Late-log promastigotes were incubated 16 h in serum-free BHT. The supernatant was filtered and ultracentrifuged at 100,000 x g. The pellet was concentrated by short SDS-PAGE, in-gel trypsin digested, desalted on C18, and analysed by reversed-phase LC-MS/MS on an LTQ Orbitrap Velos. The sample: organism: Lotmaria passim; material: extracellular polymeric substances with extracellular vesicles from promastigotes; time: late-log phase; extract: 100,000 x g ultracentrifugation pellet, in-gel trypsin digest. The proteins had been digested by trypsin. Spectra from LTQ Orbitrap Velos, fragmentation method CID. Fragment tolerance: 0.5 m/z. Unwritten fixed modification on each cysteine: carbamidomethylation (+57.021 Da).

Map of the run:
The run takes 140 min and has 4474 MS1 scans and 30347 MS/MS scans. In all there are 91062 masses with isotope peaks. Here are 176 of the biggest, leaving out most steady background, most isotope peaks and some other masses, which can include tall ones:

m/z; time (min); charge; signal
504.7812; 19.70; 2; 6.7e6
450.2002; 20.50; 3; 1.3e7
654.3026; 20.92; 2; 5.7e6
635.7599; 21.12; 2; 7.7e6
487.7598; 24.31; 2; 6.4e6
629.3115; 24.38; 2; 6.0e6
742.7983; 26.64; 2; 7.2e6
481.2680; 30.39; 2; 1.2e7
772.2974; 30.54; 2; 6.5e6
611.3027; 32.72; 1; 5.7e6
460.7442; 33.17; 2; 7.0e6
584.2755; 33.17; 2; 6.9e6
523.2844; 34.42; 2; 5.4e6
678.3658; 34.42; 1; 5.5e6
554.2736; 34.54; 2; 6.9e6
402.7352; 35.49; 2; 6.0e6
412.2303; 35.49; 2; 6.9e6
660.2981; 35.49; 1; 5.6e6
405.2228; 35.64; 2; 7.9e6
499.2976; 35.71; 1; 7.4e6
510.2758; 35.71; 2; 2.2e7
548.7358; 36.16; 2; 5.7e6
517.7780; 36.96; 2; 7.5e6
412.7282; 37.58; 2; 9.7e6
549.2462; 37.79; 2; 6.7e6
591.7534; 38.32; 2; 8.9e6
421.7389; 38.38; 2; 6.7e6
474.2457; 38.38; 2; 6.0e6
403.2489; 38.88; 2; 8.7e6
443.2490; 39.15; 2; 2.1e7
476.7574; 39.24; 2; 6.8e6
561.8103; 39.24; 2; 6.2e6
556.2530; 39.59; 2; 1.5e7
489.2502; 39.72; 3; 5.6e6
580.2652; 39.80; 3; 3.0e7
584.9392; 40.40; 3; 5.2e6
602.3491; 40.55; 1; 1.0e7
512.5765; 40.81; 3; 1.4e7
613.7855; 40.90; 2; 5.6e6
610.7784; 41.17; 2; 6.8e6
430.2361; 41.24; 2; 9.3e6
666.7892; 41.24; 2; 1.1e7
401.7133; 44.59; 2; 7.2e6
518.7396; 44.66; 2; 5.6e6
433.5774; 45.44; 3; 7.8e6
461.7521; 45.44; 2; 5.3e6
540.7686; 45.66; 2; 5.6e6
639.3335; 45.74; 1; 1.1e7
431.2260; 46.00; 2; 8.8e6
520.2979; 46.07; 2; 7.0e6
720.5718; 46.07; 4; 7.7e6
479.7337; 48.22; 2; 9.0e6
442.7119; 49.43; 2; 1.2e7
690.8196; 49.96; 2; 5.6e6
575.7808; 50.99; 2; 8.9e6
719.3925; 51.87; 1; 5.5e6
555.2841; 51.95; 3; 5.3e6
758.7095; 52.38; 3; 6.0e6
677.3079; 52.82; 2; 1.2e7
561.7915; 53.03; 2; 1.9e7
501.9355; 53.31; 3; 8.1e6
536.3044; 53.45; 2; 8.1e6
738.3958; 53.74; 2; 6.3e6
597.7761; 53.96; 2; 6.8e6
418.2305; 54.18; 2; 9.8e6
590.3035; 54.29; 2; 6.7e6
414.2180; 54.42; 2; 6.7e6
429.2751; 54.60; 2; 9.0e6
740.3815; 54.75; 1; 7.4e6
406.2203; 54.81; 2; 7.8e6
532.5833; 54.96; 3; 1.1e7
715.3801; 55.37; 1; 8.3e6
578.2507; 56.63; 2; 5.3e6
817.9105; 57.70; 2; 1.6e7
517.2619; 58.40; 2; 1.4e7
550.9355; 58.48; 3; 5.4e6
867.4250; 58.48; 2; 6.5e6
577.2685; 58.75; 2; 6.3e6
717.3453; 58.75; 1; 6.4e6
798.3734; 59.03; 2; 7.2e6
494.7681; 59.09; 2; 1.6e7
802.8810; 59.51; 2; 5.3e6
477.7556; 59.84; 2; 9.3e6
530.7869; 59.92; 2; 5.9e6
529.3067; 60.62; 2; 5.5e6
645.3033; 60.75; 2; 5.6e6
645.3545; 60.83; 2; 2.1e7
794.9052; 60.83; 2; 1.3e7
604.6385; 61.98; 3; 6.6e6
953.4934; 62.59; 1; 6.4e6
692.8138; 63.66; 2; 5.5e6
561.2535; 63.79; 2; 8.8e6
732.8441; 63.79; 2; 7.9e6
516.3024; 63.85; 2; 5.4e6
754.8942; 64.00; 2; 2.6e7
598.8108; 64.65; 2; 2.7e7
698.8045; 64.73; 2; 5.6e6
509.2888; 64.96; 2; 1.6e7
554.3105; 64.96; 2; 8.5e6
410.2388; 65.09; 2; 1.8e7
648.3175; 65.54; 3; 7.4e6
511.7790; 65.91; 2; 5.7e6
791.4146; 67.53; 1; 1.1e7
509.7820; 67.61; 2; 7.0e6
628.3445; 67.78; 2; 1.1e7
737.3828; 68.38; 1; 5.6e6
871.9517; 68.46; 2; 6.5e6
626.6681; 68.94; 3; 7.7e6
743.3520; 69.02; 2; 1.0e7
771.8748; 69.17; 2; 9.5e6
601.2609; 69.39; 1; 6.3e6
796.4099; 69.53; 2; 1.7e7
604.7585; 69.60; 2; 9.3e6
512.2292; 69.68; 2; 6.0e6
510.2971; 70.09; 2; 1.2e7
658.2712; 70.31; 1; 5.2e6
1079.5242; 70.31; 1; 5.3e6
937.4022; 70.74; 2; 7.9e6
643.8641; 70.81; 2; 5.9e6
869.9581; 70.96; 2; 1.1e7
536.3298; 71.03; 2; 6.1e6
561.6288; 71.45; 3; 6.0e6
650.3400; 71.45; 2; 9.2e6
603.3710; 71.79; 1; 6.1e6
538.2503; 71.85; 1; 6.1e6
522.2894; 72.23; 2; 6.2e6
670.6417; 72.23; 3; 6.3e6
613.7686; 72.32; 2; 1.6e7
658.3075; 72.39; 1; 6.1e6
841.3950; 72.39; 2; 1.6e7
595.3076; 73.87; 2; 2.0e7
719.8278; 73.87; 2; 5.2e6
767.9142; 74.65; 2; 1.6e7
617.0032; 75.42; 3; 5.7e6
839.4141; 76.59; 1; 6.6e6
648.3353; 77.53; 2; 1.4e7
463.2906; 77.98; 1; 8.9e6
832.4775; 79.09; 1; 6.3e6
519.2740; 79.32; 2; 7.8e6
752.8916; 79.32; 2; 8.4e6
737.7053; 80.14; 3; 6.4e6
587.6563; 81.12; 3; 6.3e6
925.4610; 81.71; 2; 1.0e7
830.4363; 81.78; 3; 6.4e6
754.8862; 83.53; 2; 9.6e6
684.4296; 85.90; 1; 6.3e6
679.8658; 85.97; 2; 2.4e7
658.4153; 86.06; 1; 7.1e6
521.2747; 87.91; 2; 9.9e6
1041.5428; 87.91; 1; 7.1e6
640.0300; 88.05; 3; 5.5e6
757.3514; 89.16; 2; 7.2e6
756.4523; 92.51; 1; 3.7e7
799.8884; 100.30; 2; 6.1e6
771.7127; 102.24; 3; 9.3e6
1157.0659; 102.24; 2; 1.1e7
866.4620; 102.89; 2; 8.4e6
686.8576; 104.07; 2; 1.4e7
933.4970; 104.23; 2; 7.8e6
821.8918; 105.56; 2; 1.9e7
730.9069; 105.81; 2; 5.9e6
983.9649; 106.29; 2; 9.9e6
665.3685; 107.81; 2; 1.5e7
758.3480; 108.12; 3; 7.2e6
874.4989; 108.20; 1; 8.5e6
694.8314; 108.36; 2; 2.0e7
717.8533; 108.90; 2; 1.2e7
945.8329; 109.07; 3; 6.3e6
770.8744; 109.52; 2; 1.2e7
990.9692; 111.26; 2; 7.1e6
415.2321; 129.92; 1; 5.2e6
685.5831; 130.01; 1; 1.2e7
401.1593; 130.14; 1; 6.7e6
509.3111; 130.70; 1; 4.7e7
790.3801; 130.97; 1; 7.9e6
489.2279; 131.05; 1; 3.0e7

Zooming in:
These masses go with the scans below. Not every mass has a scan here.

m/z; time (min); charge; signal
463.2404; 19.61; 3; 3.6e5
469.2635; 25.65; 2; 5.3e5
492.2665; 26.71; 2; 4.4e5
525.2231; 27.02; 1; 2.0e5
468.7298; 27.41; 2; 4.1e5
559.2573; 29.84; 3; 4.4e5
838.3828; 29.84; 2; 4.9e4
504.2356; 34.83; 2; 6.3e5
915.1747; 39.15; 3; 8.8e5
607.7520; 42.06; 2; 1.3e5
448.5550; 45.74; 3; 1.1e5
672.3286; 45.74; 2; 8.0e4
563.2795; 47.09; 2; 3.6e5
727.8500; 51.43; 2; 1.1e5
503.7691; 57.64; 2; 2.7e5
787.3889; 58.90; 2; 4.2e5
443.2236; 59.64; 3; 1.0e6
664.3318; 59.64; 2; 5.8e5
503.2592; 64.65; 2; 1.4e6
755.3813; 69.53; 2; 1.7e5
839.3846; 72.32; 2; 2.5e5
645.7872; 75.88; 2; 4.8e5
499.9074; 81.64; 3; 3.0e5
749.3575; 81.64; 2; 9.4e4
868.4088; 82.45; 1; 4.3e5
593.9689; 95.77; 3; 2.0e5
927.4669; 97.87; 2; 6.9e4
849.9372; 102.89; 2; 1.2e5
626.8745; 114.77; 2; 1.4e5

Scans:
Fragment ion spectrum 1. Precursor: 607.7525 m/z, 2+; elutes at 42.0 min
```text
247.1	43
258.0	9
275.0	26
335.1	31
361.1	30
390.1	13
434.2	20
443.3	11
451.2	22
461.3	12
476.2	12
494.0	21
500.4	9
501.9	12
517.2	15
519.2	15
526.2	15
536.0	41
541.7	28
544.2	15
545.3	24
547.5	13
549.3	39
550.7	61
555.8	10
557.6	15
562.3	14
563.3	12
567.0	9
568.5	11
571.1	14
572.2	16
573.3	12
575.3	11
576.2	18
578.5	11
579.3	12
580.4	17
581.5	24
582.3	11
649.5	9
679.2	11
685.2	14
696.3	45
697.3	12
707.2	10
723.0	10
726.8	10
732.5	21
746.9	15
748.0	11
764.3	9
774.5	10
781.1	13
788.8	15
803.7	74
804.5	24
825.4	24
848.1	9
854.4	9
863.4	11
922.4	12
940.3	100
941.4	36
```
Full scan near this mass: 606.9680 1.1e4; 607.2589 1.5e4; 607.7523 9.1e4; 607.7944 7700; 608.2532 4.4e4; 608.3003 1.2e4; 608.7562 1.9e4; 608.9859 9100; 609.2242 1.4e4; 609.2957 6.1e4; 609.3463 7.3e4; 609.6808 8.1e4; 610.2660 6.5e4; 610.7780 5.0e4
Sequence: NCDEFDVTSK
Probability correct: 99%
Fragment ions: 335.1: y3, 434.2: y4, 549.3: y5, 696.3: y6, 825.4: y7, 940.3: y8, 550.7: y9++, 275.0: b2, 390.1: b3, 519.2: b4, 781.1: b6, 922.4: y8-H2O, 258.0: b2-NH3, 247.1: a2, 697.3: y6 isotope, 941.4: y8 isotope

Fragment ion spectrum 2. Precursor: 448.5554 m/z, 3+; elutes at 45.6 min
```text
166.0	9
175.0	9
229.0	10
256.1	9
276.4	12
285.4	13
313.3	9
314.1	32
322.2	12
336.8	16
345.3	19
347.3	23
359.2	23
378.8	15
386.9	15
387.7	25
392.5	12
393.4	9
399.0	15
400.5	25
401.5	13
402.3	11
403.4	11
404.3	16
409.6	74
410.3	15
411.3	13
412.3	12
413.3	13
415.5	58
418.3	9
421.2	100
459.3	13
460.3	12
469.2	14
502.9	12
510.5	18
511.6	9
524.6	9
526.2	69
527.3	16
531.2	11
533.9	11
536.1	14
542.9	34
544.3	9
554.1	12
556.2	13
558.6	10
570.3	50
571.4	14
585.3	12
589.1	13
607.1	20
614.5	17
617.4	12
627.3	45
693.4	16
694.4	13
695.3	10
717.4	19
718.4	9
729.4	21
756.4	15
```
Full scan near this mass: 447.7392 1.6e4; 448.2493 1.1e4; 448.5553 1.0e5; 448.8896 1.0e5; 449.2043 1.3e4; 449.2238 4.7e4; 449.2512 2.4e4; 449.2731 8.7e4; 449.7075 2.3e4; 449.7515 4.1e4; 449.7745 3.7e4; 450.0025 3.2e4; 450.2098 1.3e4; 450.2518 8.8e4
Sequence: RVGEQFTGM[Oxidation]FR
Probability correct: 99%
Fragment ions: 175.0: y1, 322.2: y2, 469.2: y3, 526.2: y4, 627.3: y5, 314.1: y5++, 387.7: y6++, 256.1: b2, 313.3: b3, 570.3: b5, 717.4: b6, 359.2: b6++, 409.6: b7++, 585.3: b10++ or y10-H2O++, 527.3: y4 isotope, 571.4: b5 isotope, 718.4: b6 isotope

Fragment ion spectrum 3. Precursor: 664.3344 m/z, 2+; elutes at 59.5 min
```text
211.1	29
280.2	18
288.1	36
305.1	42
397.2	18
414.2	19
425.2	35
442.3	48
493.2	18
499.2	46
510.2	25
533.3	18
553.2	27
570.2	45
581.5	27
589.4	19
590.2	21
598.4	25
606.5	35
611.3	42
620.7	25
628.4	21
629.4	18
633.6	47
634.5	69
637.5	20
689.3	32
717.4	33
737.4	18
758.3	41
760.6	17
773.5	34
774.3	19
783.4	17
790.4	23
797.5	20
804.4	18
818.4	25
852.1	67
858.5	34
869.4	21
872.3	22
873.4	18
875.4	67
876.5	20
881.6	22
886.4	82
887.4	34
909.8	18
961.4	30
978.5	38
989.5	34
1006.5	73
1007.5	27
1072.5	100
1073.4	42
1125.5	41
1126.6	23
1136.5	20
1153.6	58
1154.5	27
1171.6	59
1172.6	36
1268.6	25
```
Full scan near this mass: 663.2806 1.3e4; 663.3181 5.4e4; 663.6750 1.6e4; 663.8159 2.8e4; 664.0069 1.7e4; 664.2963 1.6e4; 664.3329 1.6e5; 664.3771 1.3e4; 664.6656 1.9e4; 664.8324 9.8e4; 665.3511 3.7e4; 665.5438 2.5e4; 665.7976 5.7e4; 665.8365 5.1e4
Against scan 2, the neutral mass is about 15.99 Da lighter. Shared peaks include that scan's b5 and b6. Moved by the same mass: that scan's y4 to 510.2, y5 to 611.3.
Sequence: RVGEQFTGMFR
Probability correct: 99%
Fragment ions: 510.2: y4, 611.3: y5, 758.3: y6, 886.4: y7, 1072.5: y9, 1171.6: y10, 442.3: b4, 570.2: b5, 717.4: b6, 818.4: b7, 875.4: b8, 1006.5: b9, 1153.6: b10, 493.2: y4-NH3, 869.4: y7-NH3, 425.2: b4-NH3, 553.2: b5-NH3, 1136.5: b10-NH3, 414.2: a4, 790.4: a7, 876.5: b8 isotope, 887.4: y7 isotope, 1007.5: b9 isotope, 1073.4: y9 isotope, 1172.6: y10 isotope

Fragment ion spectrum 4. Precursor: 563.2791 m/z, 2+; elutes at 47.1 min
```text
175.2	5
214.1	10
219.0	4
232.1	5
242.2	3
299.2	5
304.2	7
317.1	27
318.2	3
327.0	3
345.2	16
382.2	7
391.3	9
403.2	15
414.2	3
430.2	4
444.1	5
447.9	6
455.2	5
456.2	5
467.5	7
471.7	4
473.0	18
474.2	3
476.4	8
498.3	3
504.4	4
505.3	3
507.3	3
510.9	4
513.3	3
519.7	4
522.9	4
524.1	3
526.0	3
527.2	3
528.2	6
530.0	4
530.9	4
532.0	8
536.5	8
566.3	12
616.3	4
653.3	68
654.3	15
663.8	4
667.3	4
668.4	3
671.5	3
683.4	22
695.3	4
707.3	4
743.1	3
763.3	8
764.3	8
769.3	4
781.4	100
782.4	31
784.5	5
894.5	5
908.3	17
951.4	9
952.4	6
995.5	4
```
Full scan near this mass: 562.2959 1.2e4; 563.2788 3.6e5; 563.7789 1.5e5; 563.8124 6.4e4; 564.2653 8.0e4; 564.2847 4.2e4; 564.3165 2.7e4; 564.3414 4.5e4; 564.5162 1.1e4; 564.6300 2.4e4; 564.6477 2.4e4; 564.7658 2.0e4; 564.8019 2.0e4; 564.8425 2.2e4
Sequence: SSGIQSYVER
Probability correct: 99%
Fragment ions: 304.2: y2, 403.2: y3, 566.3: y4, 653.3: y5, 781.4: y6, 391.3: y6++, 894.5: y7, 519.7: y9++, 232.1: b3, 345.2: b4, 763.3: y6-H2O, 764.3: y6-NH3, 214.1: b3-H2O, 455.2: b5-H2O, 317.1: a4, 695.3: a7, 951.4: y8 or b9, 654.3: y5 isotope, 782.4: y6 isotope

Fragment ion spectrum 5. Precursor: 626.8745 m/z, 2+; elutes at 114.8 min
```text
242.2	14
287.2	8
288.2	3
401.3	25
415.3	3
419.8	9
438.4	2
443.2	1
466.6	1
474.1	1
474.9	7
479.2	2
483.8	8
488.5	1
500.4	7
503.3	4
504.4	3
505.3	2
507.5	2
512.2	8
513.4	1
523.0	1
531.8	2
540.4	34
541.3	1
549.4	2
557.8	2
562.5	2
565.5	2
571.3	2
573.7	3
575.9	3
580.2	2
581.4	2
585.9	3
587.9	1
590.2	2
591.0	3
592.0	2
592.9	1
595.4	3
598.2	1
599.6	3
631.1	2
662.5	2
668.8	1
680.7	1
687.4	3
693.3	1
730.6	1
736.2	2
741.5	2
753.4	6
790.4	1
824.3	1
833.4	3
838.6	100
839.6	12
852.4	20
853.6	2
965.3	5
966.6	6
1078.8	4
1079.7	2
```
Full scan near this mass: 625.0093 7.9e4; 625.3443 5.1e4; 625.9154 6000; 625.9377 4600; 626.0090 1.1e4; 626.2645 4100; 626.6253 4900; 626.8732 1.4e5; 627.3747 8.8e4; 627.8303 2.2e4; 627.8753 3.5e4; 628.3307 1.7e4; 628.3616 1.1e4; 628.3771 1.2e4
Sequence: [Acetyl]-MIQPQLVLLR
Probability correct: 99%
Fragment ions: 288.2: y2, 401.3: y3, 500.4: y4, 838.6: y7, 419.8: y7++, 966.6: y8, 540.4: y9++, 287.2: b2, 415.3: b3, 512.2: b4, 753.4: b6, 852.4: b7, 1078.8: b9, 595.4: y5-H2O, 513.4: b4 isotope, 839.6: y7 isotope, 1079.7: b9 isotope

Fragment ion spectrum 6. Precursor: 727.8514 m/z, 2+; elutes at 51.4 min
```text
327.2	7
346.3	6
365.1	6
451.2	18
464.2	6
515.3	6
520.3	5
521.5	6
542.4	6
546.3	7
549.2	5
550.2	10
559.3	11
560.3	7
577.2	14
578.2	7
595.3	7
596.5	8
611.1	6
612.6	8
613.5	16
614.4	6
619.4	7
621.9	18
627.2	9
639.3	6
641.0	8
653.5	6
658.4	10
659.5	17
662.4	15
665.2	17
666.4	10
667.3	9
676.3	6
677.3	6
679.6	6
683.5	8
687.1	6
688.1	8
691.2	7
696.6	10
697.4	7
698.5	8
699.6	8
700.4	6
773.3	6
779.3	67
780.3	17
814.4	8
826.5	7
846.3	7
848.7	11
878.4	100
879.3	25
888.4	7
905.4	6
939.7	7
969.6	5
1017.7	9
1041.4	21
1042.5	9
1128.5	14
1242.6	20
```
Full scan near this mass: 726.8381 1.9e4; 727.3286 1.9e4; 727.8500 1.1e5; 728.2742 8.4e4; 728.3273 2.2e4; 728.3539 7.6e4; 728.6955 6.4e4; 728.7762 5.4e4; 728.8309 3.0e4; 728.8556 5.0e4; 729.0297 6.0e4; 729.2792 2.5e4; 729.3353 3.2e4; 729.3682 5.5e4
Sequence: IVNSYVNDVM[Oxidation]ER
Probability correct: 99%
Fragment ions: 451.2: y3, 550.2: y4, 665.2: y5, 779.3: y6, 878.4: y7, 1041.4: y8, 1128.5: y9, 1242.6: y10, 621.9: y10++, 327.2: b3, 577.2: b5, 676.3: b6, 905.4: b8, 662.4: y11-H2O++, 559.3: b5-H2O, 658.4: b6-H2O, 773.3: b7-NH3, 888.4: b8-NH3, 666.4: y5 isotope, 780.3: y6 isotope, 879.3: y7 isotope, 1042.5: y8 isotope

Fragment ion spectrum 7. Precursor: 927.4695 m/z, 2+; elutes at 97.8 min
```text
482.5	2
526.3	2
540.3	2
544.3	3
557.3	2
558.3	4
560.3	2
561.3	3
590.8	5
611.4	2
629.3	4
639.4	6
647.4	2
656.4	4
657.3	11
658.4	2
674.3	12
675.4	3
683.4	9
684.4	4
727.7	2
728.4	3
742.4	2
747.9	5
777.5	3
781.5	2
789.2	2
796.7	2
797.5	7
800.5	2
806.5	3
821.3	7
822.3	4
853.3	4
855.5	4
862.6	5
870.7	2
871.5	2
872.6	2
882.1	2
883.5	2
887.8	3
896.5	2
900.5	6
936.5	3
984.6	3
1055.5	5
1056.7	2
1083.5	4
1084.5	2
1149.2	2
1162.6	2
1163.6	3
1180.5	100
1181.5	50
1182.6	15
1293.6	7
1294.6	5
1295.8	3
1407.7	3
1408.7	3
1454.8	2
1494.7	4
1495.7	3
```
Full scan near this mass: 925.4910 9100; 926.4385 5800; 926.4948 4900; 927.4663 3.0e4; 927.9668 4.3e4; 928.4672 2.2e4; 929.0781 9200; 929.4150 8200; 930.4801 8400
Sequence: LFVSNLPFDCTNSALR
Probability correct: 99%
Fragment ions: 560.3: y5, 821.3: y7, 936.5: y8, 1083.5: y9, 1180.5: y10, 590.8: y10++, 1293.6: y11, 647.4: y11++, 1407.7: y12, 1494.7: y13, 747.9: y13++, 561.3: b5, 674.3: b6, 1294.6: b11, 1162.6: y10-H2O, 1163.6: y10-NH3, 544.3: b5-NH3, 656.4: b6-H2O, 657.3: b6-NH3, 900.5: b8-H2O, 658.4: b6-NH3 isotope, 675.4: b6 isotope, 822.3: y7 isotope, 1084.5: y9 isotope, 1181.5: y10 isotope, 1295.8: b11 isotope

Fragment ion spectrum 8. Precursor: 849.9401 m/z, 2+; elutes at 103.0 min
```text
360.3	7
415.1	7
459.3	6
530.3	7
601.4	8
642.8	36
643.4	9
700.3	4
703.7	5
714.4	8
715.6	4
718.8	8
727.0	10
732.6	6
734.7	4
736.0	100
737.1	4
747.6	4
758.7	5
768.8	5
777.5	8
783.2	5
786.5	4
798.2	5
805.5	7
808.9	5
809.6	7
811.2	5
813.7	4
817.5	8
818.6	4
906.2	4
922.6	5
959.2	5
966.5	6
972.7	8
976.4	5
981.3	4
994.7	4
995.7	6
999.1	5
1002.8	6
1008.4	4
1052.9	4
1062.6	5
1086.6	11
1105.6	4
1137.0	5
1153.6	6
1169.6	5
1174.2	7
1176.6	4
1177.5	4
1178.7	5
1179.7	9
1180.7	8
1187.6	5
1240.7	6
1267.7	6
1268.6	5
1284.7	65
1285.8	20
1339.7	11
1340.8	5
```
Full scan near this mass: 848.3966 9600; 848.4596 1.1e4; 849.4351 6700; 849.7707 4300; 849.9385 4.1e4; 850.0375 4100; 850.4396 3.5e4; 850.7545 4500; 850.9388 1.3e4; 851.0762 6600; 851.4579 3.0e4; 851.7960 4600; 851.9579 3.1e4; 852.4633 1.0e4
Sequence: no reliable match

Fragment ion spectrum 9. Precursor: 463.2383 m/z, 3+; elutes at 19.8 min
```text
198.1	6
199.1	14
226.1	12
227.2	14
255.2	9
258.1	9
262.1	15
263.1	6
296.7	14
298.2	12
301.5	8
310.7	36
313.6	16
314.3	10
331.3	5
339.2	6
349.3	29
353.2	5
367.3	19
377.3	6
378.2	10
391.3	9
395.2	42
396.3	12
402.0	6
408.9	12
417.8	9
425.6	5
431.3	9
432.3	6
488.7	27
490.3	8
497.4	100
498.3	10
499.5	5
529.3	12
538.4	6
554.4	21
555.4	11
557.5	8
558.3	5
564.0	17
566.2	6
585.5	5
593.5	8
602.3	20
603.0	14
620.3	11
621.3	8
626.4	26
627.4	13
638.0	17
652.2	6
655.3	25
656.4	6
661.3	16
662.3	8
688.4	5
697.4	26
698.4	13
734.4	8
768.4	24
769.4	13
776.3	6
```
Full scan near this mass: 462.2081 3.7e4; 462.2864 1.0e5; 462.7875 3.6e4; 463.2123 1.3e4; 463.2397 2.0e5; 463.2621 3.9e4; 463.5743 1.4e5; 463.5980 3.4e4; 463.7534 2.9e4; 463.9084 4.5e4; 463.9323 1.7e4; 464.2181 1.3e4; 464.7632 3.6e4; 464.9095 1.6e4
Sequence: TRHPQLTYESR
Probability correct: 99%
Fragment ions: 262.1: y2, 391.3: y3, 554.4: y4, 655.3: y5, 768.4: y6, 497.4: y8++, 258.1: b2, 395.2: b3, 198.1: b3++, 620.3: b5, 310.7: b5++, 417.8: b7++, 564.0: b9++, 377.3: b3-H2O, 378.2: b3-NH3, 602.3: b5-H2O, 408.9: b7-H2O++, 490.3: b8-H2O++, 367.3: b6++ or a3, 396.3: b3 isotope, 656.4: y5 isotope, 769.4: y6 isotope

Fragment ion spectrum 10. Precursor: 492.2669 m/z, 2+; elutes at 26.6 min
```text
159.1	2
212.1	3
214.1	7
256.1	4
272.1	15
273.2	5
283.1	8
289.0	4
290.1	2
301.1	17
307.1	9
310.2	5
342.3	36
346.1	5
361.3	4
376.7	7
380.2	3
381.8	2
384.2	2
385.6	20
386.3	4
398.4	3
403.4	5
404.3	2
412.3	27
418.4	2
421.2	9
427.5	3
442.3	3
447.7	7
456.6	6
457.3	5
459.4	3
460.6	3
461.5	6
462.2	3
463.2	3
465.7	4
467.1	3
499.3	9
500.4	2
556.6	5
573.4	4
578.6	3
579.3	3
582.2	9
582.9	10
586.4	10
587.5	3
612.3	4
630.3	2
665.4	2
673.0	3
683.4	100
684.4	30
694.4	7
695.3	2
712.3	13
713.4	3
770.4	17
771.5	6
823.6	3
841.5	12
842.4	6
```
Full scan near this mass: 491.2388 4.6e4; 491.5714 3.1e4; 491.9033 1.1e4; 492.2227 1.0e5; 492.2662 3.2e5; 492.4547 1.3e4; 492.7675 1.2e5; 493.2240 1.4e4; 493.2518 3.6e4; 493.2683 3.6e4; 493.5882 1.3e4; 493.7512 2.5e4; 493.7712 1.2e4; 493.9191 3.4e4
Sequence: unknown

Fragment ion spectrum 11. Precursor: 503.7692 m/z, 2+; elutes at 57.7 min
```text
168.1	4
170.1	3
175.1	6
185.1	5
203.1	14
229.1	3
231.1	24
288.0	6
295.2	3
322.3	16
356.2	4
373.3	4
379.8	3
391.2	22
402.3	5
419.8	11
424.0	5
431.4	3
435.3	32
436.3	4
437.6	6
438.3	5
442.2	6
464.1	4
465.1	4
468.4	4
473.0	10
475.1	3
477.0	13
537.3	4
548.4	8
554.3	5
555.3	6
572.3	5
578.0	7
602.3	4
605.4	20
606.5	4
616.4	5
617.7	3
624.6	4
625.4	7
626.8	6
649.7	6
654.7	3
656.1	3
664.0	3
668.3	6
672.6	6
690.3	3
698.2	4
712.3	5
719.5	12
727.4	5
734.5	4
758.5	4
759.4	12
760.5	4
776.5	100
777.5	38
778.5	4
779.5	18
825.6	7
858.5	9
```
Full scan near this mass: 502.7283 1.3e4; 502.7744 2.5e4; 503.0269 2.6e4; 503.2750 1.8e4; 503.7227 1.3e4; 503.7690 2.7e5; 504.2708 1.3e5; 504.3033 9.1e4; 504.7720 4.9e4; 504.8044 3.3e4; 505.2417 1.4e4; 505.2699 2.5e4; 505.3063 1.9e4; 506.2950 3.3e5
Sequence: TEGNGLLFR
Probability correct: 99%
Fragment ions: 175.1: y1, 322.3: y2, 435.3: y3, 548.4: y4, 605.4: y5, 719.5: y6, 776.5: y7, 231.1: b2, 402.3: b4, 572.3: b6, 758.5: y7-H2O, 759.4: y7-NH3, 442.2: b5-NH3, 554.3: b6-H2O, 555.3: b6-NH3, 668.3: b7-NH3, 203.1: a2, 436.3: y3 isotope, 606.5: y5 isotope, 760.5: y7-NH3 isotope, 777.5: y7 isotope

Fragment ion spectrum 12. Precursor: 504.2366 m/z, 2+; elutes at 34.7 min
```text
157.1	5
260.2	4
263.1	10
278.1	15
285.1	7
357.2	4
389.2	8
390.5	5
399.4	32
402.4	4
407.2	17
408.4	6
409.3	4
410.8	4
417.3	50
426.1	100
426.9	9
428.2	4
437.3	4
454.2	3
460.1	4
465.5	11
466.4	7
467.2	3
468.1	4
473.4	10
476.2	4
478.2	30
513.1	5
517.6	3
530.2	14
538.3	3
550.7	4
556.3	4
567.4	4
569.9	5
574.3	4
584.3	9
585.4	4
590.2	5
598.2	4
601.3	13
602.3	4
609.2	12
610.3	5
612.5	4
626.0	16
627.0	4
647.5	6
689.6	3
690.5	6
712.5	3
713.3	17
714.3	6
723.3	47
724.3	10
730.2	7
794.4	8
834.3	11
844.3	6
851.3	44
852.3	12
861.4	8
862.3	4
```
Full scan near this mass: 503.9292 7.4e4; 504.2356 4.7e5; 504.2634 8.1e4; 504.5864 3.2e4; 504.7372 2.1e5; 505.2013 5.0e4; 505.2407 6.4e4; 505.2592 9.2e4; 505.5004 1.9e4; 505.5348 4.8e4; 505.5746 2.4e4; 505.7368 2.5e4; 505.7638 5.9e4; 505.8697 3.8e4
Sequence: GVQNMAEMK
Probability correct: 99%
Fragment ions: 278.1: y2, 407.2: y3, 478.2: y4, 609.2: y5, 723.3: y6, 851.3: y7, 426.1: y7++, 157.1: b2, 285.1: b3, 530.2: b5, 601.3: b6, 730.2: b7, 861.4: b8, 260.2: y2-H2O, 389.2: y3-H2O, 834.3: y7-NH3, 417.3: y7-H2O++, 513.1: b5-NH3, 713.3: b7-NH3, 844.3: b8-NH3, 602.3: b6 isotope, 610.3: y5 isotope, 714.3: b7-NH3 isotope, 724.3: y6 isotope, 852.3: y7 isotope, 862.3: b8 isotope

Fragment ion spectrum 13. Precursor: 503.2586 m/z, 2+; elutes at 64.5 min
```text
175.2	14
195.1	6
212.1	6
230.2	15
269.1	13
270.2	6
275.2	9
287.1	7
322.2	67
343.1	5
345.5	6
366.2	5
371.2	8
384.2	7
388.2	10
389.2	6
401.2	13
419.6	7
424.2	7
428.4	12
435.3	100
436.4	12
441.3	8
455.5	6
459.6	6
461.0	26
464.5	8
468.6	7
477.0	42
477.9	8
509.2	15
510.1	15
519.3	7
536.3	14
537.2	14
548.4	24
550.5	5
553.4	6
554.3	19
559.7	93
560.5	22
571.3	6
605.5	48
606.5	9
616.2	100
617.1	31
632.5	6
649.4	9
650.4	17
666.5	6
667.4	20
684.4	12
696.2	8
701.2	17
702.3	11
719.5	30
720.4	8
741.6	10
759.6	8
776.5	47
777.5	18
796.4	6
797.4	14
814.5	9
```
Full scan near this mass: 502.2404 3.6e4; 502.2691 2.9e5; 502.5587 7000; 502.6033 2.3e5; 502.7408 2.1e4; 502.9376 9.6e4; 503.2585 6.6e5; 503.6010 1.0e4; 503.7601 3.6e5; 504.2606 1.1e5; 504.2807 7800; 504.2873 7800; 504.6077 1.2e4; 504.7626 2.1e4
Sequence: DNGNGLLFR
Probability correct: 99%
Fragment ions: 175.2: y1, 322.2: y2, 435.3: y3, 548.4: y4, 605.5: y5, 719.5: y6, 776.5: y7, 230.2: b2, 287.1: b3, 401.2: b4, 571.3: b6, 684.4: b7, 212.1: b2-H2O, 269.1: b3-H2O, 384.2: b4-NH3, 441.3: b5-NH3, 553.4: b6-H2O, 554.3: b6-NH3, 666.5: b7-H2O, 667.4: b7-NH3, 814.5: b8-NH3, 436.4: y3 isotope, 606.5: y5 isotope, 720.4: y6 isotope, 777.5: y7 isotope

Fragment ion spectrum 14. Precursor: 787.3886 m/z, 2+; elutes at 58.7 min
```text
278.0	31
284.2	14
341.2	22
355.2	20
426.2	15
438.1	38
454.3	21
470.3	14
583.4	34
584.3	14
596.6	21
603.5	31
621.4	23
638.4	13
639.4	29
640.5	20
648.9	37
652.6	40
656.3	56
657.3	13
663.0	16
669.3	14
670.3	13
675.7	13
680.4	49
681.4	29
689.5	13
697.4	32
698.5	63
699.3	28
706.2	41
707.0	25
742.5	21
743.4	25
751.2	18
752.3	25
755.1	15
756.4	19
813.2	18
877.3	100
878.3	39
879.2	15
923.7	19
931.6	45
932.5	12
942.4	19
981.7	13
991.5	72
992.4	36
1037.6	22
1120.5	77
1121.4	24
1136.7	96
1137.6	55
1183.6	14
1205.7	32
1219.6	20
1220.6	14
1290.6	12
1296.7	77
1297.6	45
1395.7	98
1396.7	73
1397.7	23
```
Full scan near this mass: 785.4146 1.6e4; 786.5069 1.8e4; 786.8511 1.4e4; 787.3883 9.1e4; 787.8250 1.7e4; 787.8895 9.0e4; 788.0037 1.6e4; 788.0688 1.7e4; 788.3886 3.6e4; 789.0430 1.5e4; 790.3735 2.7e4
Sequence: VIAAVENPKDVCVC
Probability correct: 99%
Fragment ions: 278.0: y2, 438.1: y3, 877.3: y7, 991.5: y8, 1120.5: y9, 1219.6: y10, 1290.6: y11, 284.2: b3, 355.2: b4, 454.3: b5, 583.4: b6, 697.4: b7, 1037.6: b10, 1136.7: b11, 1296.7: b12, 648.9: b12++, 1395.7: b13, 698.5: b13++, 680.4: b7-NH3, 584.3: b6 isotope, 878.3: y7 isotope, 992.4: y8 isotope, 1121.4: y9 isotope, 1137.6: b11 isotope, 1220.6: y10 isotope, 1297.6: b12 isotope, 1396.7: b13 isotope

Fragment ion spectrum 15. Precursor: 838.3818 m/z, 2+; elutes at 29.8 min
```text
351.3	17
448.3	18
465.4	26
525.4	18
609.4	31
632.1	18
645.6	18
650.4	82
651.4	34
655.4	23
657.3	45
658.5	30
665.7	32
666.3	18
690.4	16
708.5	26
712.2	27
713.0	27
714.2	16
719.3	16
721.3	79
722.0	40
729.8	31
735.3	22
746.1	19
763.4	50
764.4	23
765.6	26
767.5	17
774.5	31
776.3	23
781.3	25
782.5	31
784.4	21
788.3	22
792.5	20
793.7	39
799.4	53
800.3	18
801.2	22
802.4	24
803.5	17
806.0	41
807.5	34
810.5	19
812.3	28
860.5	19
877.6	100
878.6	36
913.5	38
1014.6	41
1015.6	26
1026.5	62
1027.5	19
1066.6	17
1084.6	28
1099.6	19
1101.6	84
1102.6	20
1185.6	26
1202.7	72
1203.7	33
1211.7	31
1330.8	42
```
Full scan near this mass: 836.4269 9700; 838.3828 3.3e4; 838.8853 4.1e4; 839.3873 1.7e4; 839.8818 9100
Sequence: GCQGATSHNLGQNFGK
Probability correct: 99%
Fragment ions: 351.3: y3, 465.4: y4, 650.4: y6, 763.4: y7, 877.6: y8, 1014.6: y9, 1101.6: y10, 1202.7: y11, 1330.8: y13, 799.4: b8, 913.5: b9, 1026.5: b10, 1211.7: b12, 765.6: b15++, 448.3: y4-NH3, 860.5: y8-NH3, 1084.6: y10-NH3, 1185.6: y11-NH3, 781.3: b8-H2O, 1066.6: b11-NH3, 651.4: y6 isotope, 764.4: y7 isotope, 800.3: b8 isotope, 878.6: y8 isotope, 1015.6: y9 isotope, 1027.5: b10 isotope, 1102.6: y10 isotope, 1203.7: y11 isotope

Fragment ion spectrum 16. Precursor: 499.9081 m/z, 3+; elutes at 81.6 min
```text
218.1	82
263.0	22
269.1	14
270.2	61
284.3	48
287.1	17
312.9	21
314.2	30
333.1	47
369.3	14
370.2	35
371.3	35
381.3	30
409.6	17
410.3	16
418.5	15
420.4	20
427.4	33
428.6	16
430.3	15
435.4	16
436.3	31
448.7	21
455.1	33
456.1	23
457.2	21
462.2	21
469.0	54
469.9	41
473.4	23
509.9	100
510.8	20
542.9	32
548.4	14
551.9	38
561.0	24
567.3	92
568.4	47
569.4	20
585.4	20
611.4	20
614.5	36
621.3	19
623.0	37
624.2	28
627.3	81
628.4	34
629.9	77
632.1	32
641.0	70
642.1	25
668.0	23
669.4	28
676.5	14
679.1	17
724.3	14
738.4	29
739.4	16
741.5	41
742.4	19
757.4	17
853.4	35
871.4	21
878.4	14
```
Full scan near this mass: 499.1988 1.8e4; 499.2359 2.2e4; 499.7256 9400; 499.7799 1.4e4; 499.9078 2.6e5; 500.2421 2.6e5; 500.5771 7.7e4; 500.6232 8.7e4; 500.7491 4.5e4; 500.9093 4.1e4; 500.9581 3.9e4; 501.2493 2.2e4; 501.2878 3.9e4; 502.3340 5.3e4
Sequence: ERLWGDNFFDAK
Probability correct: 99%
Fragment ions: 218.1: y2, 333.1: y3, 627.3: y5, 741.5: y6, 428.6: y7++, 585.4: b4, 757.4: b6, 871.4: b7, 436.3: b7++, 509.9: b8++, 641.0: b10++, 462.2: y4-H2O, 269.1: b2-NH3, 628.4: y5 isotope, 742.4: y6 isotope

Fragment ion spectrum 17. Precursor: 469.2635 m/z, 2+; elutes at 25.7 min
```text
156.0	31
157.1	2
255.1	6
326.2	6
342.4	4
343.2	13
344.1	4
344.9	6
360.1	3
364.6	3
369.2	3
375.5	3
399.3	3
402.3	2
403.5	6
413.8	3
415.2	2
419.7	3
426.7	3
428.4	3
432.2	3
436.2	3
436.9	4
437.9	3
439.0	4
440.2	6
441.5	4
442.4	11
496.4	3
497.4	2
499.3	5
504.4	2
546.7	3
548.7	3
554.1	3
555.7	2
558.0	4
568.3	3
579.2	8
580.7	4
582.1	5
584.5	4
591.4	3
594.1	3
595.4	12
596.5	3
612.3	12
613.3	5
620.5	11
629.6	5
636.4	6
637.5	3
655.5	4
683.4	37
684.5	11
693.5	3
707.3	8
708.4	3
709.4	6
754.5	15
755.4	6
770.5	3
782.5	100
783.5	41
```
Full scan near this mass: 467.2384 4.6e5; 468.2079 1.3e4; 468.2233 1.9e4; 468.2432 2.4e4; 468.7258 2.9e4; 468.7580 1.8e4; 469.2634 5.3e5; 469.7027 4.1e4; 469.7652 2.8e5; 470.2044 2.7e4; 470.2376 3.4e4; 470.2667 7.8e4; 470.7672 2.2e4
Sequence: RADVGIAVH
Probability correct: 99%
Fragment ions: 156.0: y1, 255.1: y2, 595.4: y6, 343.2: b3, 442.4: b4, 499.3: b5, 612.3: b6, 683.4: b7, 782.5: b8, 754.5: a8, 596.5: y6 isotope, 613.3: b6 isotope, 684.5: b7 isotope, 783.5: b8 isotope

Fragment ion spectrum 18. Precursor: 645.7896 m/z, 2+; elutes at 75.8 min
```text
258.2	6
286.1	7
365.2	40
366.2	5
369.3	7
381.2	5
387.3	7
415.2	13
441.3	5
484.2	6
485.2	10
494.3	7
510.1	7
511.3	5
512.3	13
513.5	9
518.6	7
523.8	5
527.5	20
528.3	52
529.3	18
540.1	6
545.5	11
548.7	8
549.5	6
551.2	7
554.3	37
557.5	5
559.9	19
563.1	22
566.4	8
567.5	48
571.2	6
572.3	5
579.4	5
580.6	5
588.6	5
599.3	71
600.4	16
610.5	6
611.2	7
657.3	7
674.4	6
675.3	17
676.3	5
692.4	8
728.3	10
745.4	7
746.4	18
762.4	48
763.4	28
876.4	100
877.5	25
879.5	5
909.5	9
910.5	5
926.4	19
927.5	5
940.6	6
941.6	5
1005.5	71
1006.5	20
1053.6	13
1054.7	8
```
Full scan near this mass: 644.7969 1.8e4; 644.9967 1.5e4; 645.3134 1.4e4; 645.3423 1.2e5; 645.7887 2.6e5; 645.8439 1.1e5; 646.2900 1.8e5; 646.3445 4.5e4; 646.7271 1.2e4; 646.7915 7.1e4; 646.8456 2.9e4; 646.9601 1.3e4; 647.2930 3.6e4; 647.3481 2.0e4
Sequence: N[Deamidated]GLENYAYSMK
Probability correct: 98%
Fragment ions: 365.2: y3, 528.3: y4, 599.3: y5, 762.4: y6, 876.4: y7, 1005.5: y8, 559.9: y9++, 286.1: b3, 415.2: b4, 529.3: b5, 692.4: b6, 926.4: b8, 512.3: b5-NH3, 674.4: b6-H2O, 675.3: b6-NH3, 746.4: b7-NH3, 909.5: b8-NH3, 258.2: a3, 387.3: a4, 366.2: y3 isotope, 600.4: y5 isotope, 676.3: b6-NH3 isotope, 763.4: y6 isotope, 877.5: y7 isotope, 910.5: b8-NH3 isotope, 927.5: b8 isotope, 1006.5: y8 isotope

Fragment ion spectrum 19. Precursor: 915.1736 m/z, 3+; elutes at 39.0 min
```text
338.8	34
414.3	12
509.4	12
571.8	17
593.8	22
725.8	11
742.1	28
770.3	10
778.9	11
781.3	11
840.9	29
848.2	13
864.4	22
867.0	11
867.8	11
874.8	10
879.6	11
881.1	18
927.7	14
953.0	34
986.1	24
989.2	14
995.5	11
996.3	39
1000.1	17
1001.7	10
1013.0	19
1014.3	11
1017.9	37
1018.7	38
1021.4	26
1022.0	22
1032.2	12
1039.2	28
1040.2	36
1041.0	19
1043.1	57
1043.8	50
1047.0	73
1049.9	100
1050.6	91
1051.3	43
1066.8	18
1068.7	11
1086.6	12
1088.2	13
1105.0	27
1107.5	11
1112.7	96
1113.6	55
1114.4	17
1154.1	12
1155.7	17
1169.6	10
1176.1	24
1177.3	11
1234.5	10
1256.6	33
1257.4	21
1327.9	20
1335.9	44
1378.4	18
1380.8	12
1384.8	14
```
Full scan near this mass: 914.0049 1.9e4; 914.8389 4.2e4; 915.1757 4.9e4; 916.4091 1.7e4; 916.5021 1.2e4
Sequence: unknown

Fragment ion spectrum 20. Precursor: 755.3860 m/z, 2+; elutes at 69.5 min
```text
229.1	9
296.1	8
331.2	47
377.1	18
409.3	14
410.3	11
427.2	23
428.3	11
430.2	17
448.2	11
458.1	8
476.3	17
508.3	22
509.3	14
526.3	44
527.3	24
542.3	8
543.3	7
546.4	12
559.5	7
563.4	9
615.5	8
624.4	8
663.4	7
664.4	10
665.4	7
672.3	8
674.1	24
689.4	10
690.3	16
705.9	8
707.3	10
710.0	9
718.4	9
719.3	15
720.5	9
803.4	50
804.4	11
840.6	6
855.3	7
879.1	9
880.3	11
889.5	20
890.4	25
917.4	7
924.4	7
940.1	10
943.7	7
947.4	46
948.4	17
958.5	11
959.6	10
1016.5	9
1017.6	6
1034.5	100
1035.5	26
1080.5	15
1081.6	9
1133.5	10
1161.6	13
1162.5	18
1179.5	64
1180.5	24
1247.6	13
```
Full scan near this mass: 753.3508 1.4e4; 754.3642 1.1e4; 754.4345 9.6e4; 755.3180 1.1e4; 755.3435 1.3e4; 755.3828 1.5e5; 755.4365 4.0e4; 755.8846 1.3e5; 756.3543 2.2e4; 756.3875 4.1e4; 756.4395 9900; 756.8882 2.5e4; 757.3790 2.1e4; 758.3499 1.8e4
Sequence: VYNVSGSPFEVPSK
Probability correct: 99%
Fragment ions: 331.2: y3, 430.2: y4, 803.4: y7, 890.4: y8, 947.4: y9, 1034.5: y10, 1133.5: y11, 1247.6: y12, 624.4: y12++, 705.9: y13++, 377.1: b3, 476.3: b4, 563.4: b5, 707.3: b7, 1080.5: b10, 1179.5: b11, 542.3: y5-NH3, 1016.5: y10-H2O, 615.5: y12-H2O++, 458.1: b4-H2O, 690.3: b7-NH3, 1162.5: b11-NH3, 448.2: a4, 948.4: y9 isotope, 1017.6: y10-H2O isotope, 1035.5: y10 isotope, 1081.6: b10 isotope, 1180.5: b11 isotope

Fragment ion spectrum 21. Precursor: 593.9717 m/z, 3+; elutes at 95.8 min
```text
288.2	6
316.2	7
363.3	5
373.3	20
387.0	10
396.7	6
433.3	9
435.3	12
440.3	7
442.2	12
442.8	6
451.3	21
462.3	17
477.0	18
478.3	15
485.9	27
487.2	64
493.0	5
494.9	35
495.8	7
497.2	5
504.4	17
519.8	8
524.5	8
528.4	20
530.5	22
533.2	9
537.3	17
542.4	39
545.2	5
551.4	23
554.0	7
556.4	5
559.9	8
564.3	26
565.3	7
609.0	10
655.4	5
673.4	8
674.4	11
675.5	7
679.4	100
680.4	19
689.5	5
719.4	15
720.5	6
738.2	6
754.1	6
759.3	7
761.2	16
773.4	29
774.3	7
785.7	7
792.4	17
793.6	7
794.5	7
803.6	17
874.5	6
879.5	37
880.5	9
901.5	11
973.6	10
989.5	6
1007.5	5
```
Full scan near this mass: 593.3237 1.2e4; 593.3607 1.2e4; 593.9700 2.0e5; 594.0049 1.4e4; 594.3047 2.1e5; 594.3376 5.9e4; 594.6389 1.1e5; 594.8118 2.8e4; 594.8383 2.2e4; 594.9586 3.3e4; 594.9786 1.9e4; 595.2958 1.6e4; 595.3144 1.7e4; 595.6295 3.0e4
Sequence: SSVRDEVQSLDEFLR
Probability correct: 90%
Fragment ions: 288.2: y2, 435.3: y3, 564.3: y4, 679.4: y5, 792.4: y6, 396.7: y6++, 879.5: y7, 440.3: y7++, 1007.5: y8, 504.4: y8++, 554.0: y9++, 754.1: y12++, 674.4: b6, 773.4: b7, 901.5: b8, 451.3: b8++, 494.9: b9++, 551.4: b10++, 609.0: b11++, 673.4: b12++, 989.5: y8-H2O, 485.9: b9-H2O++, 542.4: b10-H2O++, 803.6: y13++ or b14++, 565.3: y4 isotope, 680.4: y5 isotope, 774.3: b7 isotope, 793.6: y6 isotope, 880.5: y7 isotope

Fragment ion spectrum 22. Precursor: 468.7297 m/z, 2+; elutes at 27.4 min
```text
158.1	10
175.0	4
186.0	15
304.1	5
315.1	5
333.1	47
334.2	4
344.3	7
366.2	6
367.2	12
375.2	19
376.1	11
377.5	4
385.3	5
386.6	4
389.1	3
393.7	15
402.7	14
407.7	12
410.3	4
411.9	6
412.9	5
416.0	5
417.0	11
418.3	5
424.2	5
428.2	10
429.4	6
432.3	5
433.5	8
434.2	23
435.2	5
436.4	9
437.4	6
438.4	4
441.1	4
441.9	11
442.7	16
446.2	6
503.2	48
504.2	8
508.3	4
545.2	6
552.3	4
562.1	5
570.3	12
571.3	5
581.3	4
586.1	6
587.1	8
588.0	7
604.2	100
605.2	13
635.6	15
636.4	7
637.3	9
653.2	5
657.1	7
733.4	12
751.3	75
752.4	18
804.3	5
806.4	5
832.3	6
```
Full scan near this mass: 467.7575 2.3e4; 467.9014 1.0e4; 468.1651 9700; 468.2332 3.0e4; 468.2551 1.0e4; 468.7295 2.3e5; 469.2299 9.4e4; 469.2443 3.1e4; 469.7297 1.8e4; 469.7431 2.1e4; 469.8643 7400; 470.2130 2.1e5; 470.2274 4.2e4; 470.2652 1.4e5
Sequence: NAFTGAAER
Probability correct: 99%
Fragment ions: 175.0: y1, 304.1: y2, 375.2: y3, 446.2: y4, 503.2: y5, 604.2: y6, 751.3: y7, 186.0: b2, 333.1: b3, 434.2: b4, 562.1: b6, 428.2: y4-H2O, 733.4: y7-H2O, 367.2: y7-H2O++, 804.3: y8-H2O, 402.7: y8-H2O++, 315.1: b3-H2O, 545.2: b6-NH3, 158.1: a2 or y1-NH3, 435.2: b4 isotope, 504.2: y5 isotope, 605.2: y6 isotope, 752.4: y7 isotope

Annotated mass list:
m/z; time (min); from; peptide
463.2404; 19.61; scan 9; TRHPQLTYESR
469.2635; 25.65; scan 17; RADVGIAVH
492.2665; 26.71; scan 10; unlabelled
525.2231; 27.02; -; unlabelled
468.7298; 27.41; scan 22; NAFTGAAER
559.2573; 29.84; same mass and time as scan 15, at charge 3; GCQGATSHNLGQNFGK
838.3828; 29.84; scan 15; GCQGATSHNLGQNFGK
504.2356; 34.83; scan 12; GVQNMAEMK
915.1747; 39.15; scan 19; unlabelled
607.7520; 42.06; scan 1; NCDEFDVTSK
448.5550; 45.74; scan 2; RVGEQFTGM[Oxidation]FR
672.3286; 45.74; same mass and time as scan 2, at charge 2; RVGEQFTGM[Oxidation]FR
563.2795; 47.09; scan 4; SSGIQSYVER
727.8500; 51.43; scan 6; IVNSYVNDVM[Oxidation]ER
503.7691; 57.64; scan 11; TEGNGLLFR
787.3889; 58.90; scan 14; VIAAVENPKDVCVC
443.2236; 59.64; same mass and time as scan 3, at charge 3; RVGEQFTGMFR
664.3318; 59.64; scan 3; RVGEQFTGMFR
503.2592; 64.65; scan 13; DNGNGLLFR
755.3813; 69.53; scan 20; VYNVSGSPFEVPSK
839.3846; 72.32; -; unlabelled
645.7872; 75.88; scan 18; N[Deamidated]GLENYAYSMK
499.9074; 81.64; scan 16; ERLWGDNFFDAK
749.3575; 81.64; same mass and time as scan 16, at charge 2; ERLWGDNFFDAK
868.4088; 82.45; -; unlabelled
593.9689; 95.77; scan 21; SSVRDEVQSLDEFLR
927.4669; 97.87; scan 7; LFVSNLPFDCTNSALR
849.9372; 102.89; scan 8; unlabelled
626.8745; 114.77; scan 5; [Acetyl]-MIQPQLVLLR